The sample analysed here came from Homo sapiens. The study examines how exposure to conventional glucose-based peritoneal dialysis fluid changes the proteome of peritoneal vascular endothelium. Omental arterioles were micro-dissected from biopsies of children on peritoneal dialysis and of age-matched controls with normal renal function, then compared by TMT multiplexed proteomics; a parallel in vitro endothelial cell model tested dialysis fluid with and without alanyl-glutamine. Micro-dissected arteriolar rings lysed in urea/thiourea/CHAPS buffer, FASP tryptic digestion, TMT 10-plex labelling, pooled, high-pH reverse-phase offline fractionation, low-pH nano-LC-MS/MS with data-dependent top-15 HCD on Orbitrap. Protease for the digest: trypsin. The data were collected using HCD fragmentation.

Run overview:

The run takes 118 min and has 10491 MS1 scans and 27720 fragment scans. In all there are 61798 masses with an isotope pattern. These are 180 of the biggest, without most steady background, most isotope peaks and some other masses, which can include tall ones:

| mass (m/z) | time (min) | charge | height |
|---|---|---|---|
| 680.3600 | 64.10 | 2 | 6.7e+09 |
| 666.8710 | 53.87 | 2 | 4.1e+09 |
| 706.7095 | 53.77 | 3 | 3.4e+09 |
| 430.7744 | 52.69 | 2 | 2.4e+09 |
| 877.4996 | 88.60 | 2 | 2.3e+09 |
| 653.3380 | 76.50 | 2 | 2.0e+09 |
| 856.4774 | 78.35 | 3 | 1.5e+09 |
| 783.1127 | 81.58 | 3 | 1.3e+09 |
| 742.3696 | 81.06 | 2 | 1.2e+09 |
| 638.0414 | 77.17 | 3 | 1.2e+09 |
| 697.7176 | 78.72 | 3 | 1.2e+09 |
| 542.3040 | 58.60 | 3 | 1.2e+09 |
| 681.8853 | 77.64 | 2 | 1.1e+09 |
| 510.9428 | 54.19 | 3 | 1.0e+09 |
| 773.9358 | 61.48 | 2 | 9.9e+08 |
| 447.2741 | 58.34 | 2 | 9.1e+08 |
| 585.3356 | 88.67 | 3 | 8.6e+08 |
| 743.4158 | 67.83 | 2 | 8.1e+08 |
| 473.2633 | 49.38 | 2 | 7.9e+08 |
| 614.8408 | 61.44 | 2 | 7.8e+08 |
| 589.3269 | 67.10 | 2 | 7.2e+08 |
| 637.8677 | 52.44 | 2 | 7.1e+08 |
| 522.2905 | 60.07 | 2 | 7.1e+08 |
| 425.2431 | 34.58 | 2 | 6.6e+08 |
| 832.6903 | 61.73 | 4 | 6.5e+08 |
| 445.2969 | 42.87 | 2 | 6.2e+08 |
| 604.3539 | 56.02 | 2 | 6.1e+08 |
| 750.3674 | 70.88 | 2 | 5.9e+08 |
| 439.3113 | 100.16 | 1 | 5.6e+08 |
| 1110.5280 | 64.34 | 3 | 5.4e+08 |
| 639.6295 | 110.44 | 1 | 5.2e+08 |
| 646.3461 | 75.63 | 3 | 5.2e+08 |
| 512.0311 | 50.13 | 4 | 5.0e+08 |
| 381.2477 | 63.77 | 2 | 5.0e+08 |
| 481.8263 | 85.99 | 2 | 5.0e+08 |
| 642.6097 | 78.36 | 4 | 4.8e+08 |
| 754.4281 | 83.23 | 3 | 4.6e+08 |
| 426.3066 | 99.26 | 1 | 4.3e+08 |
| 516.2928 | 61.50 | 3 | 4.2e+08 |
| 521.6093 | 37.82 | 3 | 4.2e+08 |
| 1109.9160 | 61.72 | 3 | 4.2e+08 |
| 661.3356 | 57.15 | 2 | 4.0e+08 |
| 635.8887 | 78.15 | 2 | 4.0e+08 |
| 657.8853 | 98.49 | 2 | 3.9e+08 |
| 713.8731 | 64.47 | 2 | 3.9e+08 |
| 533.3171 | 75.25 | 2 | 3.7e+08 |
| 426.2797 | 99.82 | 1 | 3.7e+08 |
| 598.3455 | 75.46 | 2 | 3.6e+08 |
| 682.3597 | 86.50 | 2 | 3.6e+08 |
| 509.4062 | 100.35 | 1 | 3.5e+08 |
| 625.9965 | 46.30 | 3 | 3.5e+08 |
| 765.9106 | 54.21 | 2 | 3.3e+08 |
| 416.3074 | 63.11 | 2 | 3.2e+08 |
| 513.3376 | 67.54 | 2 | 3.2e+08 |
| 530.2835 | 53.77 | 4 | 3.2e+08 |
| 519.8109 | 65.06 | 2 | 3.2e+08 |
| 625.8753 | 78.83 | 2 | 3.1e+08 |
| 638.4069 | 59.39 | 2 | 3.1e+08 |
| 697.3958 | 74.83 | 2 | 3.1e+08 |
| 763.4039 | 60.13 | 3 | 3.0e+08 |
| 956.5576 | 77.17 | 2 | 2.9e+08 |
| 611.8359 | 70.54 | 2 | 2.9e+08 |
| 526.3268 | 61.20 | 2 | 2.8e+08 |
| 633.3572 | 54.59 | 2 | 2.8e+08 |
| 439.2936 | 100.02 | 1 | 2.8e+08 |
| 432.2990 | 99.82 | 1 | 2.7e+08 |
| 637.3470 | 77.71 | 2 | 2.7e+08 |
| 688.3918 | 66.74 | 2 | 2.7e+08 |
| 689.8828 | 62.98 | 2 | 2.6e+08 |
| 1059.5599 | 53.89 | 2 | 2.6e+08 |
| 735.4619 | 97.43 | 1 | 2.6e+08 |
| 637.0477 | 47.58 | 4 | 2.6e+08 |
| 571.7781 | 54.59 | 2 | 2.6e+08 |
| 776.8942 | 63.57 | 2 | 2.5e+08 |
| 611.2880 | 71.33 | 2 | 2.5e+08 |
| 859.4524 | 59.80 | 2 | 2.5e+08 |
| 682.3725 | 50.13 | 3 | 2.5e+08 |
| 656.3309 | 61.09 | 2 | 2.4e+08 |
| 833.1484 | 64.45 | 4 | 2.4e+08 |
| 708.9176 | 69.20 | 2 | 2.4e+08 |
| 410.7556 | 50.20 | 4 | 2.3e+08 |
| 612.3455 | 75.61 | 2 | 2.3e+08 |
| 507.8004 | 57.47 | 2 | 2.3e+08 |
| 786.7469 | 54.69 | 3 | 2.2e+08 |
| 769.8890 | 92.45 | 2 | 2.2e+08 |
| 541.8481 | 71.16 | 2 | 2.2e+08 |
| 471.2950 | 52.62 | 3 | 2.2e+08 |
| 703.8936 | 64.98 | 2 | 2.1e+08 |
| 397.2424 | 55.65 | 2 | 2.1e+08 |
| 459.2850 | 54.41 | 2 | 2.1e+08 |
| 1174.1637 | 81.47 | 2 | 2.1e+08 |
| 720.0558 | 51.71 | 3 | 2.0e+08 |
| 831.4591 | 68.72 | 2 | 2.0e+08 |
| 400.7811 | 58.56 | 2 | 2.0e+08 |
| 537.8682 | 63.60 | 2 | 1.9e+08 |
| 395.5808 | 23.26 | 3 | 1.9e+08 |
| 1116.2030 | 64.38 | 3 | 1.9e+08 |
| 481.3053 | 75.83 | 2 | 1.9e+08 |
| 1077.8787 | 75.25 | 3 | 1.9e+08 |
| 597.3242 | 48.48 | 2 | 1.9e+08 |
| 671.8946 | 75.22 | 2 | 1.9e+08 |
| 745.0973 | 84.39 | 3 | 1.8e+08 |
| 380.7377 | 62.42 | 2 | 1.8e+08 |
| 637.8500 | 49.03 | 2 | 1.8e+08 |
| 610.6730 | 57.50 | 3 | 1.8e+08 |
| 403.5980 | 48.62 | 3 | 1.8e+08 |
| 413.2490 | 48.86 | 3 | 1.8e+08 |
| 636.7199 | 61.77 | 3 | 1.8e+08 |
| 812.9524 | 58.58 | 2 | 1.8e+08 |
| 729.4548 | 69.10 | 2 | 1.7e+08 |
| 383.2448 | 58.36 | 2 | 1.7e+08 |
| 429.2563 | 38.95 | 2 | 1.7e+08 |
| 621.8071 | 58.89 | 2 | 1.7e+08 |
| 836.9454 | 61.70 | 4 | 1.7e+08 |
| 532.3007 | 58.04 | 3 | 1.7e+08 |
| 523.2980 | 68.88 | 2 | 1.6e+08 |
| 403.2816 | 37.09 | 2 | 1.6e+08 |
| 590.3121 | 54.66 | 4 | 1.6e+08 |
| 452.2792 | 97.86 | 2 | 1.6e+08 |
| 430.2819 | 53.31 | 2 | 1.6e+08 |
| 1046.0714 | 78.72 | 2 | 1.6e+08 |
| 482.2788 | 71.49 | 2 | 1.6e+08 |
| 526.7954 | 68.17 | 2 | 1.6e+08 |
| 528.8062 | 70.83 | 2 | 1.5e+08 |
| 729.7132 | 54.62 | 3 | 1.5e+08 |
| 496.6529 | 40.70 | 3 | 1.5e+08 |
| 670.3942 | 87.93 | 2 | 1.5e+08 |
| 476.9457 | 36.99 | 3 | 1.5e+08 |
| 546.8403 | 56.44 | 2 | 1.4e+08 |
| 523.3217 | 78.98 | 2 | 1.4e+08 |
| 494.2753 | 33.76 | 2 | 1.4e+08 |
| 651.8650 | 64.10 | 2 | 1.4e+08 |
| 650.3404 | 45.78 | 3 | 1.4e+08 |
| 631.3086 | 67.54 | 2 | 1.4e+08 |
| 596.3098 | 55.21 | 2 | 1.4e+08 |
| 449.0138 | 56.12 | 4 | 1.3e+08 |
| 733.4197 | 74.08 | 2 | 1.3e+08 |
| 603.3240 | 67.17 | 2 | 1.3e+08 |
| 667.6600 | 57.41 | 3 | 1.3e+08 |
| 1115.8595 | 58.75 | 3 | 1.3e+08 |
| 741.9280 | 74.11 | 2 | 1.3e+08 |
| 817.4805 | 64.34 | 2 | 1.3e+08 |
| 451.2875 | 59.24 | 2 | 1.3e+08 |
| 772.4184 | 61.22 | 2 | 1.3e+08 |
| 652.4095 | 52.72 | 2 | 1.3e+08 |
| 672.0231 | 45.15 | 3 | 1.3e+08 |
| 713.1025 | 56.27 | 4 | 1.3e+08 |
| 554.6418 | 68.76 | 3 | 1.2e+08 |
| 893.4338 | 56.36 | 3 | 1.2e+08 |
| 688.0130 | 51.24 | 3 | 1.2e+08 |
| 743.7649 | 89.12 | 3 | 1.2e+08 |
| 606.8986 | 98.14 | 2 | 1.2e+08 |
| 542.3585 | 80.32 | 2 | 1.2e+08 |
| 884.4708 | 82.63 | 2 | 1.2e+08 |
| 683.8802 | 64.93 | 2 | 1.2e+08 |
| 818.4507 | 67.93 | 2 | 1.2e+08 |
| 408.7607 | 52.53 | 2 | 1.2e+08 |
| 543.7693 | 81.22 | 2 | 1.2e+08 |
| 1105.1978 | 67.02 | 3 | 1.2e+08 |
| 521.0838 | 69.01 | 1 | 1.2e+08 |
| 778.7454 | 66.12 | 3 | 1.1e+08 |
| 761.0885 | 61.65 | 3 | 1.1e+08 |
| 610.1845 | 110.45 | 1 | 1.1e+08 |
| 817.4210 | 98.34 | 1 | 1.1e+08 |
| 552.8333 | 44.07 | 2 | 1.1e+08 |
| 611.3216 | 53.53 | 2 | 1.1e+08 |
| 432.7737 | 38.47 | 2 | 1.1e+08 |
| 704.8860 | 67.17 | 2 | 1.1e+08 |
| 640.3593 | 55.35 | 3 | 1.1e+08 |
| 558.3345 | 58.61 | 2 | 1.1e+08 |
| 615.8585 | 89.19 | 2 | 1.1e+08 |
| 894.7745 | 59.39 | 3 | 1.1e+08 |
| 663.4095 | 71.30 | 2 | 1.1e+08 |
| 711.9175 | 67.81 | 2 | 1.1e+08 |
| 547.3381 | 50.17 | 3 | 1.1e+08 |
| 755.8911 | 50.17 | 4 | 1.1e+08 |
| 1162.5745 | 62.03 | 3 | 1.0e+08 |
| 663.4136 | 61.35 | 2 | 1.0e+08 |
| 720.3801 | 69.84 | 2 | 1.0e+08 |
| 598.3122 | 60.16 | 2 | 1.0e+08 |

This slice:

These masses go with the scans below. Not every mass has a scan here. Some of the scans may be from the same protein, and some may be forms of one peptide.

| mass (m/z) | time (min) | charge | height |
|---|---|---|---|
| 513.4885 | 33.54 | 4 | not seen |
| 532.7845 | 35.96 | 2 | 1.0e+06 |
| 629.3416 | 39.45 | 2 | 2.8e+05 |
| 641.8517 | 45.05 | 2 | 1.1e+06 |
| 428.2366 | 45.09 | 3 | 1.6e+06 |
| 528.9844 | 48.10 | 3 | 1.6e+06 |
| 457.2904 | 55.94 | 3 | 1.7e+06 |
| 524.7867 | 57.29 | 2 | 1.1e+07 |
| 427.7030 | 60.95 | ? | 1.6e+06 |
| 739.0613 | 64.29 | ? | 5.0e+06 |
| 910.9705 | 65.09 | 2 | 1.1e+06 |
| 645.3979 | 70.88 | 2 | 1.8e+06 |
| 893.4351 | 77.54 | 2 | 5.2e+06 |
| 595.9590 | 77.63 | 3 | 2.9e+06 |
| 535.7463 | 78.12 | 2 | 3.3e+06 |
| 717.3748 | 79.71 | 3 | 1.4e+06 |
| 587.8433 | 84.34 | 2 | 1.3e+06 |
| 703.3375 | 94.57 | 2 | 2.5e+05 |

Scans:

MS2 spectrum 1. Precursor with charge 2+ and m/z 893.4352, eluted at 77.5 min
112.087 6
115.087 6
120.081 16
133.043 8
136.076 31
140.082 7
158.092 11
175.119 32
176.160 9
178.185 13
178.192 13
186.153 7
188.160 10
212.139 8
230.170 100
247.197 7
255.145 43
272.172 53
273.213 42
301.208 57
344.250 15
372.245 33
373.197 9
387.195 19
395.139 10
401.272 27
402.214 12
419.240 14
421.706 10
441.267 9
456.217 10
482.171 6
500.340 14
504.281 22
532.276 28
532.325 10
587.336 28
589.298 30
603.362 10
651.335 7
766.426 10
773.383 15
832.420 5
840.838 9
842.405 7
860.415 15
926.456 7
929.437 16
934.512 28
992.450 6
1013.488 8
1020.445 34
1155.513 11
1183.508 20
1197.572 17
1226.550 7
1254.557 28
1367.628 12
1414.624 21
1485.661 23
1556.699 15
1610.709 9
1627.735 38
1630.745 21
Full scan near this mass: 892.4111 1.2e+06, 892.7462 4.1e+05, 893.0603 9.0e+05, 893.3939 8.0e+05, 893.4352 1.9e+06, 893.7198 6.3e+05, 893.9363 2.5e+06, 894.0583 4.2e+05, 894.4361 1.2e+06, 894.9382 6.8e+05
Identified fragments: 175.12 (y1 +R), 272.17 (y2 +P), 419.24 (y3 +F), 532.33 (y4 +L), 603.36 (y5 +A), 766.43 (y6 +Y), 926.46 (y7 +C[Carbamidomethyl]), 1013.49 (y8 +S), 1197.57 (y10 +PS), 1414.62 (y12 +C[Carbamidomethyl]G), 1485.66 (y13 +A), 301.21 (b1 +[TMT6plex]-A), 372.25 (b2 +A), 532.28 (b3 +C[Carbamidomethyl]), 589.30 (b4 +G), 773.38 (b6 +PS), 860.42 (b7 +S), 1020.45 (b8 +C[Carbamidomethyl]), 1183.51 (b9 +Y), 1367.63 (b11 +AL), 158.09 (y1-NH3), 255.15 (y2-NH3), 402.21 (y3-NH3), 842.41 (b7-H2O), 273.21 (a1), 344.25 (a2), 504.28 (a3), 832.42 (a7), 992.45 (a8), 1155.51 (a9), 395.14 (internal C[Carbamidomethyl]YA), 482.17 (internal SC[Carbamidomethyl]YA), 112.09 (Imm-R-NH3), 120.08 (Imm-F), 133.04 (Imm-C(cam)), 136.08 (Imm-Y), 230.17 (tag ion)
Peptide call: [TMT6plex]-AAC[Carbamidomethyl]GPSSC[Carbamidomethyl]YALFPR
How sure: 0.99
Source protein: Endosialin (CD248, Q9HCU0)

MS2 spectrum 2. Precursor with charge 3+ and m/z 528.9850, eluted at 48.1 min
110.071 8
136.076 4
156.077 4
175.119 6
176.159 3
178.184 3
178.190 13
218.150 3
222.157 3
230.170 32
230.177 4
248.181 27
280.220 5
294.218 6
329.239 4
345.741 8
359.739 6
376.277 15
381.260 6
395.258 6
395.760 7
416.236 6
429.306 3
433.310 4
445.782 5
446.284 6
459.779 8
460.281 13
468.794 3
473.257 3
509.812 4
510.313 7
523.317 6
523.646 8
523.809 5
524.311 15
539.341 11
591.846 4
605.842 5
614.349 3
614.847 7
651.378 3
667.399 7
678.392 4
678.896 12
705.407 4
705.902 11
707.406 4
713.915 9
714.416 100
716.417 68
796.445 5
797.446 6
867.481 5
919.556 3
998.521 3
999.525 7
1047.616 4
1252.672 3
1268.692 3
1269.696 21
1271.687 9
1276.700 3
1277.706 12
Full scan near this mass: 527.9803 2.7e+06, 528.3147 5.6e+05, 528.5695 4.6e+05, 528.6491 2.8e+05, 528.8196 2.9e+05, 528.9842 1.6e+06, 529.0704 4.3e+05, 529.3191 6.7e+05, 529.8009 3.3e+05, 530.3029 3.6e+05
Identified fragments: 376.28 (y1 +K[TMT6plex]), 539.34 (y2 +Y), 667.40 (y3 +Q), 796.45 (y4 +E), 867.48 (y5 +A), 998.52 (y6 +M), 294.22 (b1++ +[TMT6plex]-K[TMT6plex]), 359.74 (b2++ +M), 395.26 (b3++ +A), 459.78 (b4++ +E), 523.81 (b5++ +Q), 136.08 (Imm-Y), 230.17 (tag ion)
Peptide call: [TMT6plex]-K[TMT6plex]MAEQYK[TMT6plex]
How sure: 0.90
Source protein: Myosin-11 (MYH11, P35749)

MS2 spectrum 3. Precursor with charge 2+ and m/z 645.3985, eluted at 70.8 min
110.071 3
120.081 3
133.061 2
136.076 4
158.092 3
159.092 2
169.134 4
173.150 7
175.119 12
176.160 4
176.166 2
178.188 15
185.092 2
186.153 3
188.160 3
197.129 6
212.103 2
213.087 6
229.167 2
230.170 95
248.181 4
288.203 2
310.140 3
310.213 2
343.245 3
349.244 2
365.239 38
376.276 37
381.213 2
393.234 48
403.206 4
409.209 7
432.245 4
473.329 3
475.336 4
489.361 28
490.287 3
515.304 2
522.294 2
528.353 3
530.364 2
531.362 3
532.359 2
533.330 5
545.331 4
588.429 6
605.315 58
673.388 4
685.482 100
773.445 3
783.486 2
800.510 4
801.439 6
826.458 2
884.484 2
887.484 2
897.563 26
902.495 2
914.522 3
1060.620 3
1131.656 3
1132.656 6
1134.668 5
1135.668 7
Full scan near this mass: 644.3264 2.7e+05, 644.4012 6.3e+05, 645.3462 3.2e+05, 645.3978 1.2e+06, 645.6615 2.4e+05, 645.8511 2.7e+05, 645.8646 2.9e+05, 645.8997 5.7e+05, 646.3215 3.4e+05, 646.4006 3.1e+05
Identified fragments: 376.28 (y1 +K[TMT6plex]), 489.36 (y2 +I), 588.43 (y3 +V), 685.48 (y4 +P), 343.25 (y4++), 800.51 (y5 +D), 897.56 (y6 +P), 393.23 (b1 +[TMT6plex]-Y), 490.29 (b2 +P), 605.32 (b3 +D), 801.44 (b5 +PV), 914.52 (b6 +I), 783.49 (y5-NH3), 365.24 (a1), 773.45 (a5), 169.13 (internal PV-CO), 185.09 (internal PD-CO), 197.13 (internal PV), 213.09 (internal PD), 310.14 (internal PDP), 310.21 (internal PVI), 409.21 (internal PDPV), 522.29 (internal PDPVI), 136.08 (Imm-Y), 230.17 (tag ion)
Peptide call: [TMT6plex]-YPDPVIK[TMT6plex]
How sure: 0.99
Source protein: Small ribosomal subunit protein eS4, Y isoform 1 (RPS4Y1, P22090)

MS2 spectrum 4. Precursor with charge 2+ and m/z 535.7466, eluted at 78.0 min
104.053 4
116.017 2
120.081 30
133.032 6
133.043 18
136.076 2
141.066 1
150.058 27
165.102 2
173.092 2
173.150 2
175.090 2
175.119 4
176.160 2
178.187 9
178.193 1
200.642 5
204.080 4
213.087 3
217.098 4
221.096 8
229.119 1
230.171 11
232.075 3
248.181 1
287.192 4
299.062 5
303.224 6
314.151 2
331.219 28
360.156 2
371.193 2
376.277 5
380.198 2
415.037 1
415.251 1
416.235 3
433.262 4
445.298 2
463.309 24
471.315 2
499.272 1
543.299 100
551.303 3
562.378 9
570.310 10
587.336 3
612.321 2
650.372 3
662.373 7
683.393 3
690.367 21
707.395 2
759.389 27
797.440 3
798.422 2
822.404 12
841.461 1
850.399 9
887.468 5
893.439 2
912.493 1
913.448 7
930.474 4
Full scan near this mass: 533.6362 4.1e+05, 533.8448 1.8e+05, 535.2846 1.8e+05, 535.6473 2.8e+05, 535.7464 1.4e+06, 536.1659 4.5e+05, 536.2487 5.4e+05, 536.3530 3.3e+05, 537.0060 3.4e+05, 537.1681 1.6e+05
Identified fragments: 150.06 (y1 +M), 221.10 (y2 +A), 331.22 (b1 +[TMT6plex]-T), 543.30 (b3 +PD), 690.37 (b4 +F), 850.40 (b5 +C[Carbamidomethyl]), 303.22 (a1), 662.37 (a4), 822.40 (a5), 204.08 (internal C[Carbamidomethyl]A-CO), 213.09 (internal PD), 232.08 (internal C[Carbamidomethyl]A), 360.16 (internal PDF), 104.05 (Imm-M), 120.08 (Imm-F), 133.04 (Imm-C(cam)), 230.17 (tag ion)
Peptide call: [TMT6plex]-TPDFC[Carbamidomethyl]AM
How sure: 0.90
Source protein: von Willebrand factor (VWF, P04275)

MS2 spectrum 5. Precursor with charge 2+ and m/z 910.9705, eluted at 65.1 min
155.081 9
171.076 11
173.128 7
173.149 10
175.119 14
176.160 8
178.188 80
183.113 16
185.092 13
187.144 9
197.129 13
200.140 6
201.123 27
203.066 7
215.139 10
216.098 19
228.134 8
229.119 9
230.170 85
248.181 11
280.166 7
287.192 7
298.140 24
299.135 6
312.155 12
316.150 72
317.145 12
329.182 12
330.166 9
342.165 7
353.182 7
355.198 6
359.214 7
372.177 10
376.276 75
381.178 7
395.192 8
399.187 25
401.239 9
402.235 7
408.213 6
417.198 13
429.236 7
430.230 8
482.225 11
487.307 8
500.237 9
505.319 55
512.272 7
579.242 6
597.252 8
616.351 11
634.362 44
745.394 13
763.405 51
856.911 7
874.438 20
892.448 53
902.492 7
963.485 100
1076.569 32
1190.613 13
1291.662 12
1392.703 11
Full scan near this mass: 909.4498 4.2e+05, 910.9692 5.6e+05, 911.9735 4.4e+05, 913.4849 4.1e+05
Identified fragments: 376.28 (y1 +K[TMT6plex]), 505.32 (y2 +E), 634.36 (y3 +E), 763.41 (y4 +E), 892.45 (y5 +E), 963.49 (y6 +A), 1076.57 (y7 +L), 1190.61 (y8 +N), 1291.66 (y9 +T), 1392.70 (y10 +T), 201.12 (b2 +IS), 316.15 (b3 +D), 429.24 (b4 +L), 487.31 (y2-H2O), 616.35 (y3-H2O), 745.39 (y4-H2O), 874.44 (y5-H2O), 183.11 (b2-H2O), 298.14 (b3-H2O), 512.27 (b5-H2O), 173.13 (a2), 401.24 (a4), 187.14 (internal LT-CO), 197.13 (internal LT-H2O), 200.14 (internal NL-CO), 203.07 (internal SD), 215.14 (internal LT), 216.10 (internal TN), 228.13 (internal NL), 229.12 (internal DL), 299.14 (internal TTN-H2O), 312.16 (internal DLT-H2O), 317.15 (internal TTN), 329.18 (internal TNL), 330.17 (internal DLT), 417.20 (internal SDLT), 430.23 (internal LTTN), 230.17 (tag ion)
Peptide call: ISDLTTNLAEEEEK[TMT6plex]
How sure: 0.99
Source protein: Myosin-11 (MYH11, P35749)

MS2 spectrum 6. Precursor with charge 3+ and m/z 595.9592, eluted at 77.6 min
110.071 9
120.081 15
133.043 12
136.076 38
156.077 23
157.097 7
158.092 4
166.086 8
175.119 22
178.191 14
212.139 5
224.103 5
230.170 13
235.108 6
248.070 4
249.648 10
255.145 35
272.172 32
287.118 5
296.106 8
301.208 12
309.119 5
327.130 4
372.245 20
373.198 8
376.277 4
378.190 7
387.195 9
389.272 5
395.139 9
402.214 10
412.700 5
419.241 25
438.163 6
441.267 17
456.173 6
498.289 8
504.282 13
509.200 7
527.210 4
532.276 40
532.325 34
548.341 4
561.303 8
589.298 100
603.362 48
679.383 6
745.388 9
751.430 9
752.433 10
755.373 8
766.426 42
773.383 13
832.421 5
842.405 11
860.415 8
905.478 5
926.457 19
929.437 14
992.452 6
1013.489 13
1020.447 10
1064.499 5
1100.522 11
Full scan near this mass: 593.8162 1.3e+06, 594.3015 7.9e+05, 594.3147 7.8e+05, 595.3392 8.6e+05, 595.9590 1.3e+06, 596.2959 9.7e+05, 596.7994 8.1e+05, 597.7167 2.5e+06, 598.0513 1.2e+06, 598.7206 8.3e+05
The same neutral mass as scan 1, at another charge and at about the same time. Shared peaks include scan 1's y1, y2, y3, y4, y5, y6, y7 and y8.
Identified fragments: 175.12 (y1 +R), 272.17 (y2 +P), 419.24 (y3 +F), 532.33 (y4 +L), 603.36 (y5 +A), 766.43 (y6 +Y), 926.46 (y7 +C[Carbamidomethyl]), 1013.49 (y8 +S), 1100.52 (y9 +S), 301.21 (b1 +[TMT6plex]-A), 372.25 (b2 +A), 532.28 (b3 +C[Carbamidomethyl]), 589.30 (b4 +G), 773.38 (b6 +PS), 860.42 (b7 +S), 1020.45 (b8 +C[Carbamidomethyl]), 158.09 (y1-NH3), 255.15 (y2-NH3), 402.21 (y3-NH3), 755.37 (b6-H2O), 842.41 (b7-H2O), 504.28 (a3), 561.30 (a4), 745.39 (a6), 832.42 (a7), 992.45 (a8), 235.11 (internal YA), 248.07 (internal SC[Carbamidomethyl]), 395.14 (internal C[Carbamidomethyl]YA), 120.08 (Imm-F), 133.04 (Imm-C(cam)), 136.08 (Imm-Y), 230.17 (tag ion)
Peptide call: [TMT6plex]-AAC[Carbamidomethyl]GPSSC[Carbamidomethyl]YALFPR
How sure: 0.99
Source protein: Endosialin (CD248, Q9HCU0)

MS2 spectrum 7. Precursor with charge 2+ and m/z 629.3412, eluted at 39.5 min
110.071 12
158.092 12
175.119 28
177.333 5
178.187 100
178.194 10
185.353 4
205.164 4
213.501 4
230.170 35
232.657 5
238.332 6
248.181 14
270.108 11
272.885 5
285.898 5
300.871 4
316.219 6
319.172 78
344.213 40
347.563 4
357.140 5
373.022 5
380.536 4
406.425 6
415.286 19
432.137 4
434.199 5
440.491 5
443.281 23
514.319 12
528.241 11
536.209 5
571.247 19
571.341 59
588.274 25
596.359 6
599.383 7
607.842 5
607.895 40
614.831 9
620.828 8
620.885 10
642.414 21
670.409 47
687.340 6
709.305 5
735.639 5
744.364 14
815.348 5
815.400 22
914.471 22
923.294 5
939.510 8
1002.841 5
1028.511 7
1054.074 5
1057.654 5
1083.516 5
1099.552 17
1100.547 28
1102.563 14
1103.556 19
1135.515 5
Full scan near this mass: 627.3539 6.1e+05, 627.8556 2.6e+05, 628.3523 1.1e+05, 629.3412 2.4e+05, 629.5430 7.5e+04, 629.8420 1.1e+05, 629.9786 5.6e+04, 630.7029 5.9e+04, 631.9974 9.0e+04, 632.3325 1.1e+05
Identified fragments: 175.12 (y1 +R), 319.17 (y3 +SG), 434.20 (y4 +D), 588.27 (y6 +PG), 687.34 (y7 +V), 744.36 (y8 +G), 815.40 (y9 +A), 914.47 (y10 +V), 344.21 (b1 +[TMT6plex]-N), 443.28 (b2 +V), 514.32 (b3 +A), 571.34 (b4 +G), 670.41 (b5 +V), 939.51 (b8 +PGD), 158.09 (y1-NH3), 571.25 (y6-NH3), 316.22 (a1), 415.29 (a2), 642.41 (a5), 620.83 (precursor-NH3++), 270.11 (internal PGD), 357.14 (internal PGDS), 230.17 (tag ion)
Peptide call: [TMT6plex]-NVAGVPGDSGR
How sure: 0.99
Source protein: Hexokinase-3 (HK3, P52790)

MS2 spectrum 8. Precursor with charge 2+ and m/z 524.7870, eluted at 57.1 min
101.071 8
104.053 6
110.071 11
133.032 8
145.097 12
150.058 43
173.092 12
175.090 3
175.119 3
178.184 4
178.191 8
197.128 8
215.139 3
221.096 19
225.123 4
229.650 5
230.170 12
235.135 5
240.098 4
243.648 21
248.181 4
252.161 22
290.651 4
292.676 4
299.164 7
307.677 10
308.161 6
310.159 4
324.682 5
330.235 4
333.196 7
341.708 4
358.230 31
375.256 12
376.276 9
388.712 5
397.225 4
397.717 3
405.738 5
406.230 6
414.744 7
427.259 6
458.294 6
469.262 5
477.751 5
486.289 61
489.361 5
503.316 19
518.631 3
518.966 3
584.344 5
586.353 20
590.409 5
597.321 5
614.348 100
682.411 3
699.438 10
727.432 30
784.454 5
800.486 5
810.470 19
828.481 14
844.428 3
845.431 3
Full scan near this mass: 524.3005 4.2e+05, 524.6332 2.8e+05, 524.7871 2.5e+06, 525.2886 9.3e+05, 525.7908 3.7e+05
Identified fragments: 150.06 (y1 +M), 221.10 (y2 +A), 358.23 (b1 +[TMT6plex]-Q), 486.29 (b2 +Q), 614.35 (b3 +Q), 727.43 (b4 +L), 828.48 (b5 +T), 469.26 (b2-NH3), 597.32 (b3-NH3), 810.47 (b5-H2O), 330.24 (a1), 458.29 (a2), 586.35 (a3), 699.44 (a4), 800.49 (a5), 145.10 (internal TA-CO), 173.09 (internal TA), 197.13 (internal LT-H2O), 215.14 (internal LT), 101.07 (Imm-Q), 104.05 (Imm-M), 230.17 (tag ion)
Peptide call: [TMT6plex]-QQQLTAM
How sure: 0.99
Source protein: Myosin-11 (MYH11, P35749) (or a close relative)

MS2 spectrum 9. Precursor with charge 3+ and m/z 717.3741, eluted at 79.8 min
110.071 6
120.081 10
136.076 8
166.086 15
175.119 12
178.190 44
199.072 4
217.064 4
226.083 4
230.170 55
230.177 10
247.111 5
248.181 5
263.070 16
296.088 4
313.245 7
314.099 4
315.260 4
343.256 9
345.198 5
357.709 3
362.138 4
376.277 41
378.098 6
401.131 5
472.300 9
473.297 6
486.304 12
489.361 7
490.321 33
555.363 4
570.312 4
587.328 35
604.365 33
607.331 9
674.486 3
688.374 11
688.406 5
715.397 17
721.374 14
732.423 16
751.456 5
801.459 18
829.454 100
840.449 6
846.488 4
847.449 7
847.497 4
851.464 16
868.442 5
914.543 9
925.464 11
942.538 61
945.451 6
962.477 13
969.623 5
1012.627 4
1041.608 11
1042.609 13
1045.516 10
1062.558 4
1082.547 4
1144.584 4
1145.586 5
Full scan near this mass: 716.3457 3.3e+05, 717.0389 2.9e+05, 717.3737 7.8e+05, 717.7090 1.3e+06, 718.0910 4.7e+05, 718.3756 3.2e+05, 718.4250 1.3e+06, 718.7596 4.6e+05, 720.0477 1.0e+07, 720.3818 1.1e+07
Identified fragments: 376.28 (y1 +K[TMT6plex]), 490.32 (y2 +N), 604.37 (y3 +N), 732.42 (y4 +Q), 847.45 (y5 +D), 962.48 (y6 +D), 343.26 (b1 +[TMT6plex]-L), 472.30 (b2 +E), 587.33 (b3 +D), 829.45 (b5 +EI), 942.54 (b6 +L), 1041.61 (b7 +V), 473.30 (y2-NH3), 715.40 (y4-NH3), 945.45 (y6-NH3), 1045.52 (y7-CH4SO), 1144.58 (y8-CH4SO), 315.26 (a1), 801.46 (a5), 914.54 (a6), 247.11 (internal VM[Oxidation]), 263.07 (internal M[Oxidation]D), 362.14 (internal VM[Oxidation]D), 378.10 (internal M[Oxidation]DD), 230.17 (tag ion), 1042.61 (b7 isotope), 1145.59 (y8-CH4SO isotope)
Peptide call: [TMT6plex]-LEDEILVM[Oxidation]DDQNNK[TMT6plex]
How sure: 0.99
Source protein: Myosin-11 (MYH11, P35749)

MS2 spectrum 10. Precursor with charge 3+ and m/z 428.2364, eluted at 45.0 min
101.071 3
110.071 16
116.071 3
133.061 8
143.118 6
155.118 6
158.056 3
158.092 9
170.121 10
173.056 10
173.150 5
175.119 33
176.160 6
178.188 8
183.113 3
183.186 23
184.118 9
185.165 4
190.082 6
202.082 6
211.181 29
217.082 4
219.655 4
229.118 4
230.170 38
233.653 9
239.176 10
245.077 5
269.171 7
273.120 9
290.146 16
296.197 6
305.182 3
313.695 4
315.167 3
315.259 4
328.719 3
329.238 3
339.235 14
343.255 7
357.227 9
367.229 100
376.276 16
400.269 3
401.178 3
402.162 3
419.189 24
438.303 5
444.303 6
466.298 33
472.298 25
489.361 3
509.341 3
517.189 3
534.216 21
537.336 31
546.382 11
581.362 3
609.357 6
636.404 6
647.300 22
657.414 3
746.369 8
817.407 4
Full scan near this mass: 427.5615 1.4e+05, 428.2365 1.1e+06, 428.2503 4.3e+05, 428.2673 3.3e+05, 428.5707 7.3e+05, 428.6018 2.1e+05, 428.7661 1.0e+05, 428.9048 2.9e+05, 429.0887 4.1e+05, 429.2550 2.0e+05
Identified fragments: 175.12 (y1 +R), 290.15 (y2 +D), 419.19 (y3 +E), 534.22 (y4 +D), 647.30 (y5 +L), 746.37 (y6 +V), 817.41 (y7 +A), 367.23 (b1 +[TMT6plex]-H), 184.12 (b1++), 466.30 (b2 +V), 233.65 (b2++), 537.34 (b3 +A), 269.17 (b3++), 636.40 (b4 +V), 158.09 (y1-NH3), 273.12 (y2-NH3), 401.18 (y3-H2O), 402.16 (y3-NH3), 517.19 (y4-NH3), 339.24 (a1), 438.30 (a2), 509.34 (a3), 217.08 (internal DE-CO), 229.12 (internal LD), 245.08 (internal DE), 110.07 (Imm-H), 230.17 (tag ion)
Peptide call: [TMT6plex]-HVAVLDEDR
How sure: 0.99
Source protein: Hexokinase-3 (HK3, P52790)

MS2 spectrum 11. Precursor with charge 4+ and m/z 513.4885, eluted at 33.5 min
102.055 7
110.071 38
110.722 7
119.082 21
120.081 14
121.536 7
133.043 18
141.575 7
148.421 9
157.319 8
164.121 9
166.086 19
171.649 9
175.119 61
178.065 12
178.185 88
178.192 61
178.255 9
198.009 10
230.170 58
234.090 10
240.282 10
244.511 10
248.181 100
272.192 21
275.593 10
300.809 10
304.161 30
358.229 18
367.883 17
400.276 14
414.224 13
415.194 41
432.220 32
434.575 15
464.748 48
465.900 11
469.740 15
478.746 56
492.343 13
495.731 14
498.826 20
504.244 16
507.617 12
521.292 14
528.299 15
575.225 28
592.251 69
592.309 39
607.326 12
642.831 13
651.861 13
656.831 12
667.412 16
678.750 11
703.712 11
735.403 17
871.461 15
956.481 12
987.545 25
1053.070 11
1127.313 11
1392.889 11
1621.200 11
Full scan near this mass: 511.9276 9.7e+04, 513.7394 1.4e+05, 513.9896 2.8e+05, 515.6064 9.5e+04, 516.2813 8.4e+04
Identified fragments: 175.12 (y1 +R), 304.16 (y2 +E), 432.22 (y3 +Q), 592.25 (y4 +C[Carbamidomethyl]), 956.48 (b6), 478.75 (b6++), 592.31 (b8++ +IN), 656.83 (b9++ +E), 415.19 (y3-NH3), 575.23 (y4-NH3), 469.74 (b6-H2O++), 102.06 (Imm-E), 110.07 (Imm-H), 133.04 (Imm-C(cam)), 230.17 (tag ion)
Peptide call: [TMT6plex]-TC[Carbamidomethyl]QSLHINEM[Oxidation]C[Carbamidomethyl]QER
How sure: 0.99
Source protein: von Willebrand factor (VWF, P04275)

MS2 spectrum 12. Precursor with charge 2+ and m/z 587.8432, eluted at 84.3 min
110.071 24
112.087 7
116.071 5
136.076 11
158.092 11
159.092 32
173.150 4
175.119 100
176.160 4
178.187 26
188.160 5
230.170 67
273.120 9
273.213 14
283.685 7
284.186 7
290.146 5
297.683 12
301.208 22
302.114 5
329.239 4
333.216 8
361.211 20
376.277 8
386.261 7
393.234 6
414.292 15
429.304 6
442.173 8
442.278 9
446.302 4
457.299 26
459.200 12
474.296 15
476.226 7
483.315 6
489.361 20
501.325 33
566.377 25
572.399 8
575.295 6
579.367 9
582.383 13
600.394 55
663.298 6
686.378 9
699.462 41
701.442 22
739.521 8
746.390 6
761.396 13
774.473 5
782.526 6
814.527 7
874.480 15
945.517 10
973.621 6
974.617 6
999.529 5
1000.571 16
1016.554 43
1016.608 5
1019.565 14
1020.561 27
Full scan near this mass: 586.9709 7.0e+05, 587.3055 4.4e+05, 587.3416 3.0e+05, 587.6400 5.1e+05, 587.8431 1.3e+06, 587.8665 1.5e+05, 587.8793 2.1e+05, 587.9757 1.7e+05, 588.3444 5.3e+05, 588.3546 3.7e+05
Identified fragments: 175.12 (y1 +R), 290.15 (y2 +D), 476.23 (y3 +W), 575.30 (y4 +V), 761.40 (y6 +SV), 874.48 (y7 +L), 301.21 (b1 +[TMT6plex]-A), 414.29 (b2 +L), 501.33 (b3 +S), 600.39 (b4 +V), 699.46 (b5 +V), 1000.57 (b7 +WD), 158.09 (y1-NH3), 273.12 (y2-NH3), 459.20 (y3-NH3), 483.32 (b3-H2O), 582.38 (b4-H2O), 273.21 (a1), 572.40 (a4), 302.11 (internal WD), 112.09 (Imm-R-NH3), 159.09 (Imm-W), 230.17 (tag ion)
Peptide call: [TMT6plex]-ALSVVWDR
How sure: 0.99
Source protein: von Willebrand factor (VWF, P04275)

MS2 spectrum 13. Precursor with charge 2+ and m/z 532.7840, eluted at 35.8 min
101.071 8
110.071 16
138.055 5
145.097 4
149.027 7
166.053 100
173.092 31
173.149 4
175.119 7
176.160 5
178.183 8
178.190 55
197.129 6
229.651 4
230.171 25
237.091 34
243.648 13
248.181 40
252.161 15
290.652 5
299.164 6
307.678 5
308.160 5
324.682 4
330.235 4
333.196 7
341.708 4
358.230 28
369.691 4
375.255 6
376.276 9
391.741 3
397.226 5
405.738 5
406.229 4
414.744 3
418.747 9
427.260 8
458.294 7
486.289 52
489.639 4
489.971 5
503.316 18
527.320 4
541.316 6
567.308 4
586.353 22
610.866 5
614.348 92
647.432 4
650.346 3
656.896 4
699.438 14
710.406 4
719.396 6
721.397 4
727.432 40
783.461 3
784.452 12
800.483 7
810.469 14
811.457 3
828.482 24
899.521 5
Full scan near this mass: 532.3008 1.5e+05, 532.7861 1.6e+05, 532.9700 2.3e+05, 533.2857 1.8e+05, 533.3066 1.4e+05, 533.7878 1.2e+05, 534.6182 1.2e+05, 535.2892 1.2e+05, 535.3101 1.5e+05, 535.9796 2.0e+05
Relative to scan 8, this peptide measures about 15.99 Da heavier. The peaks in common include that scan's b1, b2, b3, b4 and b5. Moved by the same mass: scan 8's y1 to 166.05, y2 to 237.09.
Identified fragments: 166.05 (y1 +M[Oxidation]), 237.09 (y2 +A), 358.23 (b1 +[TMT6plex]-Q), 486.29 (b2 +Q), 614.35 (b3 +Q), 727.43 (b4 +L), 828.48 (b5 +T), 899.52 (b6 +A), 173.09 (y2-CH4SO), 710.41 (b4-NH3), 810.47 (b5-H2O), 811.46 (b5-NH3), 330.24 (a1), 458.29 (a2), 586.35 (a3), 699.44 (a4), 800.48 (a5), 101.07 (Imm-Q), 230.17 (tag ion)
Peptide call: [TMT6plex]-QQQLTAM[Oxidation]
How sure: 0.99
Source protein: Myosin-11 (MYH11, P35749) (or a close relative)

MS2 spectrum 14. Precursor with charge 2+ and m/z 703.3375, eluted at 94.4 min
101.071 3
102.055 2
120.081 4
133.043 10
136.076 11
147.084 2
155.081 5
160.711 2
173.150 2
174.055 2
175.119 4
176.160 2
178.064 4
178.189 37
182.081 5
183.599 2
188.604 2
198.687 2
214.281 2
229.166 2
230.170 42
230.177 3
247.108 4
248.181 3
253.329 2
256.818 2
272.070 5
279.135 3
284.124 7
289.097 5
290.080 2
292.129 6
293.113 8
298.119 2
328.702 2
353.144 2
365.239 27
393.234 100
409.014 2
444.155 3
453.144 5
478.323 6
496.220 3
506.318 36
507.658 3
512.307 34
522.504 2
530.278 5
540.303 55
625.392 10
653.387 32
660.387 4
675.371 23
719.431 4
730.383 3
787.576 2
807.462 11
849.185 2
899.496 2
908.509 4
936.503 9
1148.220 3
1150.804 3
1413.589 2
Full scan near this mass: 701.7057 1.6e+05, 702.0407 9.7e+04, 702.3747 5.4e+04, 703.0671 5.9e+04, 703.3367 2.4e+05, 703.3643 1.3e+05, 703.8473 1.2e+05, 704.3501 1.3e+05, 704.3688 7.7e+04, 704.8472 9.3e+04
Identified fragments: 182.08 (y1 +Y), 393.23 (b1 +[TMT6plex]-Y), 506.32 (b2 +L), 653.39 (b3 +F), 807.46 (b5 +PG), 936.50 (b6 +E), 292.13 (y2-H2O), 293.11 (y2-NH3), 453.14 (y3-NH3), 365.24 (a1), 478.32 (a2), 625.39 (a3), 908.51 (a6), 155.08 (internal PG), 272.07 (internal EC[Carbamidomethyl]-H2O), 284.12 (internal PGE), 289.10 (internal C[Carbamidomethyl]Q), 290.08 (internal EC[Carbamidomethyl]), 444.16 (internal PGEC[Carbamidomethyl]), 101.07 (Imm-Q), 102.06 (Imm-E), 120.08 (Imm-F), 133.04 (Imm-C(cam)), 136.08 (Imm-Y), 230.17 (tag ion)
Peptide call: [TMT6plex]-YLFPGEC[Carbamidomethyl]QY
How sure: 0.99
Source protein: von Willebrand factor (VWF, P04275)

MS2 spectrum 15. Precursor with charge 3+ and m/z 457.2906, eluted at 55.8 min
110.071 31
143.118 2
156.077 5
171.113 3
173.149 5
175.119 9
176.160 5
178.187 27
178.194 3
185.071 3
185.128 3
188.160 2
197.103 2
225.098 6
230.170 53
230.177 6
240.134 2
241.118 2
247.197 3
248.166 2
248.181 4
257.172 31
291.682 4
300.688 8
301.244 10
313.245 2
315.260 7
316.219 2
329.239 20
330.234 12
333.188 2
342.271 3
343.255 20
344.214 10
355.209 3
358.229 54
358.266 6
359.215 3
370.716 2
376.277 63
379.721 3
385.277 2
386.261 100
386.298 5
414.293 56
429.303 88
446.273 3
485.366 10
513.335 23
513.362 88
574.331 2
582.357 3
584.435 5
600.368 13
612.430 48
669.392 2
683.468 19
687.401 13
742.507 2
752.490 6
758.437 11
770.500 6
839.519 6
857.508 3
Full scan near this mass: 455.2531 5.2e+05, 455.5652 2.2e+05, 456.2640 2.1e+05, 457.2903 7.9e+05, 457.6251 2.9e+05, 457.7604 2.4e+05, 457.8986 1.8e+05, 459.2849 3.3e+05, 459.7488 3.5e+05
Identified fragments: 376.28 (y1 +K[TMT6plex]), 513.34 (y2 +H), 257.17 (y2++), 600.37 (y3 +S), 300.69 (y3++), 687.40 (y4 +S), 758.44 (y5 +A), 379.72 (y5++), 857.51 (y6 +V), 343.26 (b1 +[TMT6plex]-L), 414.29 (b2 +A), 513.36 (b3 +V), 612.43 (b4 +V), 683.47 (b5 +A), 770.50 (b6 +S), 358.27 (y1-H2O), 582.36 (y3-H2O), 291.68 (y3-H2O++), 669.39 (y4-H2O), 370.72 (y5-H2O++), 752.49 (b6-H2O), 839.52 (b7-H2O), 315.26 (a1), 386.30 (a2), 485.37 (a3), 584.44 (a4), 742.51 (a6), 143.12 (internal AV-CO), 171.11 (internal AV), 197.10 (internal SH-CO), 225.10 (internal SH), 110.07 (Imm-H), 230.17 (tag ion)
Peptide call: [TMT6plex]-LAVVASSHK[TMT6plex]
How sure: 0.99
Source protein: Myosin-11 (MYH11, P35749)

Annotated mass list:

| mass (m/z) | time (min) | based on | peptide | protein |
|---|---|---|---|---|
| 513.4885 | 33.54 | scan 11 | [TMT6plex]-TC[Carbamidomethyl]QSLHINEM[Oxidation]C[Carbamidomethyl]QER | VWF |
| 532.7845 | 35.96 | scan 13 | [TMT6plex]-QQQLTAM[Oxidation] | MYH11 (or a close relative) |
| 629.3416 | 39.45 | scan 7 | [TMT6plex]-NVAGVPGDSGR | HK3 |
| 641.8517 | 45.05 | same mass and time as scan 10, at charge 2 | [TMT6plex]-HVAVLDEDR | HK3 |
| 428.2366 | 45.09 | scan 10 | [TMT6plex]-HVAVLDEDR | HK3 |
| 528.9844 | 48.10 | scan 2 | [TMT6plex]-K[TMT6plex]MAEQYK[TMT6plex] | MYH11 |
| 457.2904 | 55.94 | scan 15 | [TMT6plex]-LAVVASSHK[TMT6plex] | MYH11 |
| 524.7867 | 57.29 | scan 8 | [TMT6plex]-QQQLTAM | MYH11 (or a close relative) |
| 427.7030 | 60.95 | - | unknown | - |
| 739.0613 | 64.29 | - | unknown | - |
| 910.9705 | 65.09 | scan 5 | ISDLTTNLAEEEEK[TMT6plex] | MYH11 |
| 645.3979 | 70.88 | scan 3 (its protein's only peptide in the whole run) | [TMT6plex]-YPDPVIK[TMT6plex] | RPS4Y1 (rests on one peptide) |
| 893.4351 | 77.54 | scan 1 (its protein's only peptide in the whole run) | [TMT6plex]-AAC[Carbamidomethyl]GPSSC[Carbamidomethyl]YALFPR | CD248 (rests on one peptide) |
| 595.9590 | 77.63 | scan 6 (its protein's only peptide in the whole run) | [TMT6plex]-AAC[Carbamidomethyl]GPSSC[Carbamidomethyl]YALFPR | CD248 (rests on one peptide) |
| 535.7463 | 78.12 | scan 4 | [TMT6plex]-TPDFC[Carbamidomethyl]AM | VWF |
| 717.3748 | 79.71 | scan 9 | [TMT6plex]-LEDEILVM[Oxidation]DDQNNK[TMT6plex] | MYH11 |
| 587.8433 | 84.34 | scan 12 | [TMT6plex]-ALSVVWDR | VWF |
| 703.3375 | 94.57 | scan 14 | [TMT6plex]-YLFPGEC[Carbamidomethyl]QY | VWF |

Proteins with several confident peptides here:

- Scans 2, 5, 8, 9, 13 and 15: 5 peptides of Myosin-11 (MYH11, P35749). These scans cover residues 195-203, 810-816, 983-996, 1008-1021 and 1863-1869 of its 1972 residues. 1 of the peptides could also come from a close relative.
- Scans 4, 11, 12 and 14: 4 peptides of von Willebrand factor (VWF, P04275). These scans cover residues 311-324, 883-891, 969-976 and 2195-2201 of its 2813 residues.
- Scans 7 and 10: 2 peptides of Hexokinase-3 (HK3, P52790). These scans cover residues 257-265 and 698-708 of its 923 residues.